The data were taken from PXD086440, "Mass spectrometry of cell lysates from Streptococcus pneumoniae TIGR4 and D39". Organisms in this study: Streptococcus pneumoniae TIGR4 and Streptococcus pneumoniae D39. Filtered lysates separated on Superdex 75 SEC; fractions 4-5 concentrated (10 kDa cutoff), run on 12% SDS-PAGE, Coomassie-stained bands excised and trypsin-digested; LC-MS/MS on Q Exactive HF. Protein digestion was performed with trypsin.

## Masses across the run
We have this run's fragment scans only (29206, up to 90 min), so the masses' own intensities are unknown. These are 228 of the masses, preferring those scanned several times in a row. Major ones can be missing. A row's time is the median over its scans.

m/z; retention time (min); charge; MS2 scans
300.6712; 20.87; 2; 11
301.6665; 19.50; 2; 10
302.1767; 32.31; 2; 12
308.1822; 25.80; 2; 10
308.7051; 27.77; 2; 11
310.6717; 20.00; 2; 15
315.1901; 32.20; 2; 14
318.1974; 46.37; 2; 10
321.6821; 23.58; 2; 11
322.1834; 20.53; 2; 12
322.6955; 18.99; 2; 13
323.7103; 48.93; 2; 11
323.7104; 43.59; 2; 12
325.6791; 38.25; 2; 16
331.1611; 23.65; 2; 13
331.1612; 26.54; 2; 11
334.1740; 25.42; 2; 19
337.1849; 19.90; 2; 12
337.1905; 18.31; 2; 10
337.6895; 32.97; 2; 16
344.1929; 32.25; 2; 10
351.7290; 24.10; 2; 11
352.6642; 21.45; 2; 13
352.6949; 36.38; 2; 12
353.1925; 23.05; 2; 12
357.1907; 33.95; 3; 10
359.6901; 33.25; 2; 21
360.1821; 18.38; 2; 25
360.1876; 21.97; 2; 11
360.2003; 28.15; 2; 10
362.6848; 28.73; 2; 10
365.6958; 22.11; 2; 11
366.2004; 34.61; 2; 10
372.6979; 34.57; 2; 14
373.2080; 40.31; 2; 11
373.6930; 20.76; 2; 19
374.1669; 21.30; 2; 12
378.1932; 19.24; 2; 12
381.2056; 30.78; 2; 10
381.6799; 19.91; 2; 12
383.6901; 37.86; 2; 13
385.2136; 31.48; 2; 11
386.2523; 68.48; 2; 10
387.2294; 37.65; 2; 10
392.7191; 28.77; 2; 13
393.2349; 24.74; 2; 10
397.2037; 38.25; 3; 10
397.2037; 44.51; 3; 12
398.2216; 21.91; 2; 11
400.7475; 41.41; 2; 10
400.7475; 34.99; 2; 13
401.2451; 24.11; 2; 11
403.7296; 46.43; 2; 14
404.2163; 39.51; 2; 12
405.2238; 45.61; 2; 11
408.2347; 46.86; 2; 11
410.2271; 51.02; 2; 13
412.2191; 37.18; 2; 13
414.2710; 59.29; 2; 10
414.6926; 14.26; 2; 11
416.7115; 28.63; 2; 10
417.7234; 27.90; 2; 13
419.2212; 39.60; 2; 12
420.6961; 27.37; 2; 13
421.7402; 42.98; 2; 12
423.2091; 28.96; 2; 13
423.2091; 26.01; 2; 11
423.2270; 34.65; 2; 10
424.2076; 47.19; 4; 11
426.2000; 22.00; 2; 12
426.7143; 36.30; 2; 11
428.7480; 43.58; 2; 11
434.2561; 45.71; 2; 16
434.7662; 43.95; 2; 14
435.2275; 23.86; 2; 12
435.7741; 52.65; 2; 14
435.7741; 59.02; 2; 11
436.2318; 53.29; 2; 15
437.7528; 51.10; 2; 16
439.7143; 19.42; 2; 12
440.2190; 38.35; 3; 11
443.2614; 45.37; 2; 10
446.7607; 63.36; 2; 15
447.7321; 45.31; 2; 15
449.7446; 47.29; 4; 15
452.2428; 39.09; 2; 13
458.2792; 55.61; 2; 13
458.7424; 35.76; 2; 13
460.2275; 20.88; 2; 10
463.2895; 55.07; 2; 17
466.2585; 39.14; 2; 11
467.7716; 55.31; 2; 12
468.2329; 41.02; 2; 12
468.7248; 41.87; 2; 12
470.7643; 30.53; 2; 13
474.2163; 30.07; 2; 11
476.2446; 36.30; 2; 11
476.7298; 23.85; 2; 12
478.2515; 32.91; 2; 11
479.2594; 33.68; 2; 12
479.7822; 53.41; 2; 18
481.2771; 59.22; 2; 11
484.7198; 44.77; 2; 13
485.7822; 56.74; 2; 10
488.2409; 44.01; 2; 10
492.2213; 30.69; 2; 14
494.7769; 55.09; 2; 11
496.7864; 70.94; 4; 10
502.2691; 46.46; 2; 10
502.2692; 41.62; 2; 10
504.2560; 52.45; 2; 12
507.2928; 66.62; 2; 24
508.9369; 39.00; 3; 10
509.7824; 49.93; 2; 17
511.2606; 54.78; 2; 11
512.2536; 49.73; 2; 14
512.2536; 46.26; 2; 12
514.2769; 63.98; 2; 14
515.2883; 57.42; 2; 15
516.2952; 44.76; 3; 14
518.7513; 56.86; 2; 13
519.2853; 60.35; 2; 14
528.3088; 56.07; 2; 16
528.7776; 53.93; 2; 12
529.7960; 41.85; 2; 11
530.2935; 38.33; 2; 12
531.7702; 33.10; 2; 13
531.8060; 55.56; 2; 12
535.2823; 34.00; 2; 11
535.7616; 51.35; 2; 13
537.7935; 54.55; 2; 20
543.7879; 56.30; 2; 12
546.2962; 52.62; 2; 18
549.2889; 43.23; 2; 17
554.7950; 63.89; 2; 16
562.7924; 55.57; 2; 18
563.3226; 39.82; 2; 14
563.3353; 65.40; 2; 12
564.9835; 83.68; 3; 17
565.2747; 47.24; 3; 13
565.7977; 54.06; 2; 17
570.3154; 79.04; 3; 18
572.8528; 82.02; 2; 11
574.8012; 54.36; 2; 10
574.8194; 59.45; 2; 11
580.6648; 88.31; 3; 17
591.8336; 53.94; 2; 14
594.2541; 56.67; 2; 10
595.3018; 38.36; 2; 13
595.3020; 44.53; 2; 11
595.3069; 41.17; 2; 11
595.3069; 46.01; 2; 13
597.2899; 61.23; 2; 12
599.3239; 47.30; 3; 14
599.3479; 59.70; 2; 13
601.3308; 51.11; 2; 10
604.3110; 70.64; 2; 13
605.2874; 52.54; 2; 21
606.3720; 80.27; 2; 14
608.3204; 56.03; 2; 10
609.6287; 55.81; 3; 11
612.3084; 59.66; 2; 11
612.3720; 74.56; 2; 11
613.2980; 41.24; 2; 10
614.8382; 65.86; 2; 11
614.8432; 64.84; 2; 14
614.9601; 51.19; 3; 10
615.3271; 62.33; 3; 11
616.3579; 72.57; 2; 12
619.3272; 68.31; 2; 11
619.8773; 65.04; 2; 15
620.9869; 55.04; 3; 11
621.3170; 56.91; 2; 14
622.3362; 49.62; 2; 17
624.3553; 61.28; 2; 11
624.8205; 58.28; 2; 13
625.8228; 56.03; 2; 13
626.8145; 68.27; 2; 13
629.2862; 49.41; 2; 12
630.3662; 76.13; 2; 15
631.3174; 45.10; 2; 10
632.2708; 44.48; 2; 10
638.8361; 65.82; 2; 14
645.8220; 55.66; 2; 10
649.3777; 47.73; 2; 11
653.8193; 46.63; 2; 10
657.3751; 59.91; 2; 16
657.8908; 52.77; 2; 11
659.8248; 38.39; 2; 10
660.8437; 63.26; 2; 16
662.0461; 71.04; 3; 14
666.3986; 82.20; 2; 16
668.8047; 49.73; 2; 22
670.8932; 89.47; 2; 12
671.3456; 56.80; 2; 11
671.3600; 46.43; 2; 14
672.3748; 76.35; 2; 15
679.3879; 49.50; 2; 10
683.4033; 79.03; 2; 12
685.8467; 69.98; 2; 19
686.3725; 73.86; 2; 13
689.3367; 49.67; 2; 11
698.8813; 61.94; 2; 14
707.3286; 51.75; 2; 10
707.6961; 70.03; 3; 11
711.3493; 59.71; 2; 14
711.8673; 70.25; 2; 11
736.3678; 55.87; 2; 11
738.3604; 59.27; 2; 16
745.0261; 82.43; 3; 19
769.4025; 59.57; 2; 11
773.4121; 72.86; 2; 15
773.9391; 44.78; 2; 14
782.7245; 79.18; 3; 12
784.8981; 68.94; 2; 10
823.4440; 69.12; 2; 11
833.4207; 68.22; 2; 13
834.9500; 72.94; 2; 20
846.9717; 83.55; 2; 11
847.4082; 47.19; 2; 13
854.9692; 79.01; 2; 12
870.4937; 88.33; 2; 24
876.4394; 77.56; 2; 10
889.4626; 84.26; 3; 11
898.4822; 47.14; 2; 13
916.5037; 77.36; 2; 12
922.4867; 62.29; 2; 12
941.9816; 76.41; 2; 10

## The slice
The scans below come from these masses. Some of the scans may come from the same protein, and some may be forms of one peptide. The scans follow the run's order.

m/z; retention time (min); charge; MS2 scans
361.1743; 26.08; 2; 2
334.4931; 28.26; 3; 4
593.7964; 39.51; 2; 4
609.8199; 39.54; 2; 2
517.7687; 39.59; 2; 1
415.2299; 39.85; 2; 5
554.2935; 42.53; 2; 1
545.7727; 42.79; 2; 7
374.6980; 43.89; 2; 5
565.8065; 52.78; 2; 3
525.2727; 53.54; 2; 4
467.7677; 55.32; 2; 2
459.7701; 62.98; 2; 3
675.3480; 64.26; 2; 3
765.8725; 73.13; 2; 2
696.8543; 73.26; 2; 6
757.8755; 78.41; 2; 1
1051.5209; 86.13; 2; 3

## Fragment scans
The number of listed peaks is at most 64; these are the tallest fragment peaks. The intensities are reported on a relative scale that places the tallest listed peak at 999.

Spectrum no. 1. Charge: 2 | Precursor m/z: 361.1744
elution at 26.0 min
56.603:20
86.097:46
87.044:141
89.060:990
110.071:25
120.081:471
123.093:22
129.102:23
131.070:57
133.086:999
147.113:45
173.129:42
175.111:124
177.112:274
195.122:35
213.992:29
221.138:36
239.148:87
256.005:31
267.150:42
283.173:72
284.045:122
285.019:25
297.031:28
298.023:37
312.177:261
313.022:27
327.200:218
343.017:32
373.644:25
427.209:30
Likeliest peptide: no confident match

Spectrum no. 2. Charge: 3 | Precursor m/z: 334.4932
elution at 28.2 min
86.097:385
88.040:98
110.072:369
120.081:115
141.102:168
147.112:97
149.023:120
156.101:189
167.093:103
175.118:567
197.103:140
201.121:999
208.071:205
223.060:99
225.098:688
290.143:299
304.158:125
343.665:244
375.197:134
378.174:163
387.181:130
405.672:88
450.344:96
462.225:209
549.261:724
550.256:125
Likeliest peptide: DISHSSAER - 0.99
Source protein: Adenylosuccinate lyase (purB, A0A0H2ZQC4)
Explained peaks: 201.121 -> a(2), 549.261 -> y(5), 225.098 -> internal SH, 175.118 -> y(1), 86.097 -> imm(L/I), 110.072 -> imm(H), 343.665 -> y(6)^2, 462.225 -> y(4), 378.174 -> y(7)-H2O^2, 197.103 -> internal SH-CO, 375.197 -> y(3), 387.181 -> y(7)^2, 304.158 -> y(2), 88.040 -> a(1)

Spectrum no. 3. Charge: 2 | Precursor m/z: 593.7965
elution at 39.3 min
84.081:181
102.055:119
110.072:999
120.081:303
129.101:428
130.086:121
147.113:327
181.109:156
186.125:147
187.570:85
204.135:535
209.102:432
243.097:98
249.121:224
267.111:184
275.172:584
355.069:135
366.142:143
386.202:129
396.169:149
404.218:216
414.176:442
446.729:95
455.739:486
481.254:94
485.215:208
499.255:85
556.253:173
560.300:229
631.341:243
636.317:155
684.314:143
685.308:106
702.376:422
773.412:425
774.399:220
Likeliest peptide: FEHAAAGVEAGK - 0.99
Source protein: Adenylosuccinate lyase (purB, A0A0H2ZQC4)
Explained peaks: 110.072 -> imm(H), 275.172 -> y(3), 204.135 -> y(2), 455.739 -> y(10)^2, 414.176 -> b(3), 209.102 -> internal HA, 129.101 -> y(1)-H2O, 773.412 -> y(9), 702.376 -> y(8), 147.113 -> y(1), 120.081 -> imm(F), 631.341 -> y(7), 560.300 -> y(6), 249.121 -> a(2), 404.218 -> y(4), 485.215 -> b(4), 267.111 -> internal EH, 84.081 -> imm(K-NH3), 556.253 -> b(5), 181.109 -> internal HA-CO, 396.169 -> b(3)-H2O, 186.125 -> y(2)-H2O, 684.314 -> b(7), 386.202 -> y(4)-H2O, 130.086 -> y(1)-NH3, 102.055 -> imm(E), 446.729 -> y(10)-H2O^2

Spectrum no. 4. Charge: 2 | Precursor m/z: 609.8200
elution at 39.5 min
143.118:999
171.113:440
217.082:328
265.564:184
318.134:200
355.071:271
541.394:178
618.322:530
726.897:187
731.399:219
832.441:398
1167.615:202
Likeliest peptide: AVSETLGEERK - 0.90
Source protein: Adenylosuccinate lyase (purB, A0A0H2ZQC4)
Explained peaks: 143.118 -> a(2), 618.322 -> y(5), 171.113 -> b(2), 832.441 -> y(7), 217.082 -> internal SE, 731.399 -> y(6)

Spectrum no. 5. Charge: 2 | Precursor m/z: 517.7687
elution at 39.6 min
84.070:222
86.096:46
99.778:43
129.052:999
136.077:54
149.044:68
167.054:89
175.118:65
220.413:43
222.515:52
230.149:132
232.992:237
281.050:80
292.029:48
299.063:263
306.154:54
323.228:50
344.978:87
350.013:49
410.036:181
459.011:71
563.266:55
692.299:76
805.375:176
Likeliest peptide: TKLEQEMR - 0.99
Source protein: Membrane protein insertase YidC 2 (yidC2, Q97NI6)
Explained peaks: 805.375 -> y(6), 230.149 -> b(2), 692.299 -> y(5), 175.118 -> y(1), 563.266 -> y(4), 306.154 -> y(2), 86.096 -> imm(L/I)

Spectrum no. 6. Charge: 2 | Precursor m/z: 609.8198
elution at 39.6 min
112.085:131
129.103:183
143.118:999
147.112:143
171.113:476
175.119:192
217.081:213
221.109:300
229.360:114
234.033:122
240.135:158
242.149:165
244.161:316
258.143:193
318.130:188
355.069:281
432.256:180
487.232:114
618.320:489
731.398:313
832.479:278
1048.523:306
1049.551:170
The same precursor as scan 4 and at about the same time. The peaks in common include scan 4's b(2), y(5) and y(6).
Likeliest peptide: AVSETLGEERK - 0.99
Source protein: Adenylosuccinate lyase (purB, A0A0H2ZQC4)
Explained peaks: 143.118 -> a(2), 618.320 -> y(5), 171.113 -> b(2), 731.398 -> y(6), 1048.523 -> y(9), 217.081 -> internal SE, 258.143 -> b(3), 318.130 -> internal SET, 129.103 -> y(1)-H2O, 432.256 -> y(3), 240.135 -> b(3)-H2O, 147.112 -> y(1), 112.085 -> imm(R-NH3)

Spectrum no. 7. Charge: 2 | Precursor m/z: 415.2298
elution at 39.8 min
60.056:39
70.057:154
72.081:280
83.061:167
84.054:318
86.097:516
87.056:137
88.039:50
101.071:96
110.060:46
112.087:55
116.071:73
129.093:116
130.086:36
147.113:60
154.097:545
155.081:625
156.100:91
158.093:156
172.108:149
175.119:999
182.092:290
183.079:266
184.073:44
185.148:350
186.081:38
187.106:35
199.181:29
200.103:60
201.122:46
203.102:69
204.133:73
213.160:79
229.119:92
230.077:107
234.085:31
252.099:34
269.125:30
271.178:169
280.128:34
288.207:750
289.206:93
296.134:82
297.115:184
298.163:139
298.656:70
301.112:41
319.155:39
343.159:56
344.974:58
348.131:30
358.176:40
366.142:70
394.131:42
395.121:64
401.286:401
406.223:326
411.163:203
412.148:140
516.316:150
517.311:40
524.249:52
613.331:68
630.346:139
Likeliest peptide: QANDIIR - 0.99
Source protein: Adenylosuccinate lyase (purB, A0A0H2ZQC4)
Explained peaks: 175.119 -> y(1), 288.207 -> y(2), 86.097 -> imm(L/I), 401.286 -> y(3), 406.223 -> prec-H2O^2, 182.092 -> b(2)-H2O, 183.079 -> b(2)-NH3, 411.163 -> b(4)-H2O, 297.115 -> b(3)-NH3, 271.178 -> y(2)-NH3, 158.093 -> y(1)-NH3, 516.316 -> y(4), 172.108 -> a(2), 412.148 -> b(4)-NH3, 630.346 -> y(5), 87.056 -> imm(N), 230.077 -> internal ND, 101.071 -> a(1), 229.119 -> internal DI, 296.134 -> b(3)-H2O, 613.331 -> y(5)-NH3, 200.103 -> b(2), 343.159 -> internal NDI, 112.087 -> imm(R-NH3), 524.249 -> b(5)-H2O, 88.039 -> imm(D), 201.122 -> internal DI-CO, 301.112 -> internal AND

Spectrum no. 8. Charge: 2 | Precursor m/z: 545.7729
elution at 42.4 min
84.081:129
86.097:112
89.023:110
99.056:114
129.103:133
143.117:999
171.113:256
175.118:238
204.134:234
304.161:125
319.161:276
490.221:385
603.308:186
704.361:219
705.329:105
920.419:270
Compared with scan 6, this peptide measures about 128.09 Da lighter. Recurring here: scan 6's b(2). Shifted by that mass: that scan's y(3) to 304.161 (y(2) here), y(5) to 490.221 (y(4) here), y(6) to 603.308 (y(5) here), y(9) to 920.419 (y(8) here).
Likeliest peptide: AVSETLGEER - 0.99
Source protein: Adenylosuccinate lyase (purB, A0A0H2ZQC4)
Explained peaks: 143.117 -> a(2), 490.221 -> y(4), 920.419 -> y(8), 171.113 -> b(2), 175.118 -> y(1), 704.361 -> y(6), 603.308 -> y(5), 304.161 -> y(2), 86.097 -> imm(L/I)

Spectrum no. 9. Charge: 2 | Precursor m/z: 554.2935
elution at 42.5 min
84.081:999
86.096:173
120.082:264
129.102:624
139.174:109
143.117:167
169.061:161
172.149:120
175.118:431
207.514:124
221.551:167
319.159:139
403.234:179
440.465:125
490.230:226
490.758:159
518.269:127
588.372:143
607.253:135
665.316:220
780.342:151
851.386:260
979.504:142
Likeliest peptide: KKADFDIDR - 0.99
Source protein: Adenylosuccinate lyase (purB, A0A0H2ZQC4)
Explained peaks: 84.081 -> imm(K-NH3), 175.118 -> y(1), 120.082 -> imm(F), 851.386 -> y(7), 665.316 -> y(5), 403.234 -> y(3), 86.096 -> imm(L/I), 780.342 -> y(6), 979.504 -> y(8)

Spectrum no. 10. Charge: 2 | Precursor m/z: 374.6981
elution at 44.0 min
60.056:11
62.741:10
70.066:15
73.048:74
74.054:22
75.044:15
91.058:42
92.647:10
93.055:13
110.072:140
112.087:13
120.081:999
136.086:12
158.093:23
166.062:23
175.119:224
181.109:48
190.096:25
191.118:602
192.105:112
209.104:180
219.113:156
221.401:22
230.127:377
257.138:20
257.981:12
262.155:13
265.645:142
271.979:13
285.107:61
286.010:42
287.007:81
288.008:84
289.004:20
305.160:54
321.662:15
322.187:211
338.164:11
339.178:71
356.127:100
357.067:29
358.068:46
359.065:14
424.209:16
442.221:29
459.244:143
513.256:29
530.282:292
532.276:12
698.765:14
Likeliest peptide: no peptide assigned

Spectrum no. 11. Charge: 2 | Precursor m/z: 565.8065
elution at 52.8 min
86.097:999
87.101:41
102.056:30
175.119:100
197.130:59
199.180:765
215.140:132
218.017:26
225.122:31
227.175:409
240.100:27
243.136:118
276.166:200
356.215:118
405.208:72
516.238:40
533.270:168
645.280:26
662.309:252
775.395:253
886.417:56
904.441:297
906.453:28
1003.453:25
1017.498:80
Likeliest peptide: ILEIEQETR - 0.99
Source protein: Adenylosuccinate lyase (purB, A0A0H2ZQC4)
Explained peaks: 86.097 -> imm(L/I), 199.180 -> a(2), 227.175 -> b(2), 904.441 -> y(7), 775.395 -> y(6), 662.309 -> y(5), 276.166 -> y(2), 533.270 -> y(4), 215.140 -> internal LE-CO, 356.215 -> b(3), 243.136 -> internal LE, 175.119 -> y(1), 405.208 -> y(3), 886.417 -> y(7)-H2O, 87.101 -> imm(L/I) isotope, 516.238 -> y(4)-NH3, 225.122 -> internal LE-H2O, 102.056 -> imm(E), 645.280 -> y(5)-NH3

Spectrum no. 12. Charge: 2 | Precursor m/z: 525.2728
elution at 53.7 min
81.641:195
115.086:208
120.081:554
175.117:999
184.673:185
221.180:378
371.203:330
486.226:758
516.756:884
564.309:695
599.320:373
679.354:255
Likeliest peptide: RVDDIFER - 0.99
Source protein: Adenylosuccinate lyase (purB, A0A0H2ZQC4)
Explained peaks: 175.117 -> y(1), 516.756 -> prec-NH3^2, 486.226 -> b(4), 564.309 -> y(4), 120.081 -> imm(F), 599.320 -> b(5), 371.203 -> b(3), 679.354 -> y(5)

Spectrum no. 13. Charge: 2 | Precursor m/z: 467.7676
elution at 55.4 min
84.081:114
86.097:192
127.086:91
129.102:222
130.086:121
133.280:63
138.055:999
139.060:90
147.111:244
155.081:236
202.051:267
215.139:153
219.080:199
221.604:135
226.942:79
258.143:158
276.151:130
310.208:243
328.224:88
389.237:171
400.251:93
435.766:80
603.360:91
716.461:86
Likeliest peptide: AM(+15.99)LTLIEK - 0.99
Source protein: Adenylosuccinate lyase (purB, A0A0H2ZQC4)
Explained peaks: 147.111 -> y(1), 155.081 -> b(2)-CH4SO, 129.102 -> y(1)-H2O, 219.080 -> b(2), 86.097 -> imm(L/I), 389.237 -> y(3), 258.143 -> y(2)-H2O, 276.151 -> y(2), 130.086 -> y(1)-NH3, 84.081 -> imm(K-NH3), 603.360 -> y(5), 716.461 -> y(6), 435.766 -> prec-CH4SO^2

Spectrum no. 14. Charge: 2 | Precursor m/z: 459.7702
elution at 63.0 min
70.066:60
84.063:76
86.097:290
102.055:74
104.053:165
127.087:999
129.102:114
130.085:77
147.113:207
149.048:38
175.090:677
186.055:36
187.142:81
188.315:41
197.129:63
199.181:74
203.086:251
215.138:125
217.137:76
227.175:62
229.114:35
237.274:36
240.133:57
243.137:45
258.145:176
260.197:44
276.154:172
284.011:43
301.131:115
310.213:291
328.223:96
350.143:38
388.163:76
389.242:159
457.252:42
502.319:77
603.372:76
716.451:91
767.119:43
Relative to scan 13, this peptide measures about 15.99 Da lighter. Recurring here: scan 13's y(1), y(2), y(3), y(5) and y(6). Shifted by that mass: scan 13's b(2) to 203.086.
Likeliest peptide: AMLTLIEK - 0.99
Source protein: Adenylosuccinate lyase (purB, A0A0H2ZQC4)
Explained peaks: 175.090 -> a(2), 310.213 -> internal LTL-H2O, 86.097 -> imm(L/I), 203.086 -> b(2), 147.113 -> y(1), 258.145 -> y(2)-H2O, 276.154 -> y(2), 104.053 -> imm(M), 389.242 -> y(3), 215.138 -> internal LT, 129.102 -> y(1)-H2O, 328.223 -> internal LTL, 716.451 -> y(6), 187.142 -> internal LT-CO, 130.085 -> y(1)-NH3, 502.319 -> y(4), 603.372 -> y(5), 199.181 -> internal LI-CO, 102.055 -> imm(E), 197.129 -> internal LT-H2O, 227.175 -> internal LI

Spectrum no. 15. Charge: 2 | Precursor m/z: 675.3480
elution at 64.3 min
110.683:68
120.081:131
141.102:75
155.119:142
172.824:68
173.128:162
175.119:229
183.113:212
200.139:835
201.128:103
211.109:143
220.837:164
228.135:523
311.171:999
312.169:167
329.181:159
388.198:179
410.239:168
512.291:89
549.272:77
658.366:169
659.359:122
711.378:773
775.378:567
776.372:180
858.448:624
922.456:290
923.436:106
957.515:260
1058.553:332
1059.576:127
Likeliest peptide: NLTVFPENM(+15.99)IR - 0.99
Source protein: Adenylosuccinate lyase (purB, A0A0H2ZQC4)
Explained peaks: 311.171 -> b(3)-H2O, 200.139 -> a(2), 711.378 -> y(6)-CH4SO, 858.448 -> y(7)-CH4SO, 775.378 -> y(6), 228.135 -> b(2), 922.456 -> y(7), 957.515 -> y(8)-CH4SO, 175.119 -> y(1), 388.198 -> y(6)^2, 410.239 -> b(4)-H2O, 329.181 -> b(3), 211.109 -> b(2)-NH3, 120.081 -> imm(F), 549.272 -> y(4)

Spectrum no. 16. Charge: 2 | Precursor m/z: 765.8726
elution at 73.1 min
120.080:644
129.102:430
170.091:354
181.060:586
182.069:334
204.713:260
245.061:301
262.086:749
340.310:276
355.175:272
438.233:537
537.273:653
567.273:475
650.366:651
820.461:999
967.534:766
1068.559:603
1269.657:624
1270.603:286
Likeliest peptide: NM(+15.99)NSTFGLIFSQR - 0.90
Source protein: Adenylosuccinate lyase (purB, A0A0H2ZQC4)
Explained peaks: 820.461 -> y(7), 967.534 -> y(8), 262.086 -> b(2), 537.273 -> y(4), 650.366 -> y(5), 120.080 -> imm(F), 1269.657 -> y(11), 245.061 -> b(2)-NH3

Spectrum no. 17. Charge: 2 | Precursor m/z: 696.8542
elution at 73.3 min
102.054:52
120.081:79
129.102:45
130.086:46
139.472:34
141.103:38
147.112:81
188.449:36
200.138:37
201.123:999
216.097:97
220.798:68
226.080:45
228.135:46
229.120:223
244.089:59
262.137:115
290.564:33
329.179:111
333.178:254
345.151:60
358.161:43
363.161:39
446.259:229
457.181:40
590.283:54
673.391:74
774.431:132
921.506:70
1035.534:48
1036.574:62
Likeliest peptide: DLENFTNIIADK - 0.99
Source protein: Adenylosuccinate lyase (purB, A0A0H2ZQC4)
Explained peaks: 201.123 -> a(2), 333.178 -> y(3), 446.259 -> y(4), 229.120 -> b(2), 774.431 -> y(7), 262.137 -> y(2), 329.179 -> internal TNI, 216.097 -> internal TN, 147.112 -> y(1), 120.081 -> imm(F), 673.391 -> y(6), 921.506 -> y(8), 102.054 -> imm(E), 1035.534 -> y(9), 228.135 -> internal NI, 130.086 -> y(1)-NH3, 129.102 -> y(1)-H2O, 358.161 -> b(3), 200.138 -> internal NI-CO

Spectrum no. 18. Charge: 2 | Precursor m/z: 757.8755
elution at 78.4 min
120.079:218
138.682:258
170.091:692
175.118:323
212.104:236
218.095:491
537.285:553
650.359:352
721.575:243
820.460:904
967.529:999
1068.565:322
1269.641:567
Against scan 16, this peptide measures about 15.99 Da lighter. Recurring here: that scan's y(5), y(7), y(8) and y(11).
Likeliest peptide: NMNSTFGLIFSQR - 0.99
Source protein: Adenylosuccinate lyase (purB, A0A0H2ZQC4)
Explained peaks: 967.529 -> y(8), 820.460 -> y(7), 1269.641 -> y(11), 218.095 -> a(2), 650.359 -> y(5), 175.118 -> y(1), 1068.565 -> y(9), 120.079 -> imm(F)

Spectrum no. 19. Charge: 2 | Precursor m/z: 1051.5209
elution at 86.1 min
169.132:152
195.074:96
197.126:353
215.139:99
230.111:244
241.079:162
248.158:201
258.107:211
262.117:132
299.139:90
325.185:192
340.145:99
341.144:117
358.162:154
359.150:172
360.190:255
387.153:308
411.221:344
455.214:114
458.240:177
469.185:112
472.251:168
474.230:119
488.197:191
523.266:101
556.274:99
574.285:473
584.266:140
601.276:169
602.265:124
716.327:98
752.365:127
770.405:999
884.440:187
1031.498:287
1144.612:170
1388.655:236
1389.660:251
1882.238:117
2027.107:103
Likeliest peptide: LTQEEIDEIFNPVYYTK - 0.99
Source protein: Adenylosuccinate lyase (purB, A0A0H2ZQC4)
Explained peaks: 770.405 -> y(6), 574.285 -> y(4), 197.126 -> b(2)-H2O, 411.221 -> y(3), 1031.498 -> y(8), 360.190 -> internal PVY, 1389.660 -> y(11) isotope, 230.111 -> internal TQ, 1388.655 -> y(11), 258.107 -> internal QE, 248.158 -> y(2), 325.185 -> b(3)-H2O, 488.197 -> internal TQEE, 884.440 -> y(7), 1144.612 -> y(9), 601.276 -> b(5), 472.251 -> internal IFNP, 584.266 -> b(5)-NH3, 262.117 -> internal FN, 474.230 -> internal NPVY, 455.214 -> b(4)-NH3, 556.274 -> y(4)-H2O, 215.139 -> b(2)

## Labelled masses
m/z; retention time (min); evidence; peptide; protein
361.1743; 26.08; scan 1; unknown; -
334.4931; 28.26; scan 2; DISHSSAER; purB
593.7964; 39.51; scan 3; FEHAAAGVEAGK; purB
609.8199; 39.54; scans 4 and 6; AVSETLGEERK; purB
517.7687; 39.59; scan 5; TKLEQEMR; yidC2
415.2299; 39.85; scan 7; QANDIIR; purB
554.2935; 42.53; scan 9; KKADFDIDR; purB
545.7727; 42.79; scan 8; AVSETLGEER; purB
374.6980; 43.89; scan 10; unknown; -
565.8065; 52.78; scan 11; ILEIEQETR; purB
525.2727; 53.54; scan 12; RVDDIFER; purB
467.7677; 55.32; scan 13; AM(+15.99)LTLIEK; purB
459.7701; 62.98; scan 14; AMLTLIEK; purB
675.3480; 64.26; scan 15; NLTVFPENM(+15.99)IR; purB
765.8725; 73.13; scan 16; NM(+15.99)NSTFGLIFSQR; purB
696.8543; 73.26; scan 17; DLENFTNIIADK; purB
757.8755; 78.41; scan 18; NMNSTFGLIFSQR; purB
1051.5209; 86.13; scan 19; LTQEEIDEIFNPVYYTK; purB

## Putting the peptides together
- Scans 2, 3, 4, 6, 7, 8, 9, 11, 12, 13, 14, 15, 16, 17, 18 and 19: 13 peptides of Adenylosuccinate lyase (purB, A0A0H2ZQC4). These scans cover residues 50-67, 76-86, 108-114, 116-127, 168-179, 302-310, 333-364 and 403-427 of its 432 residues.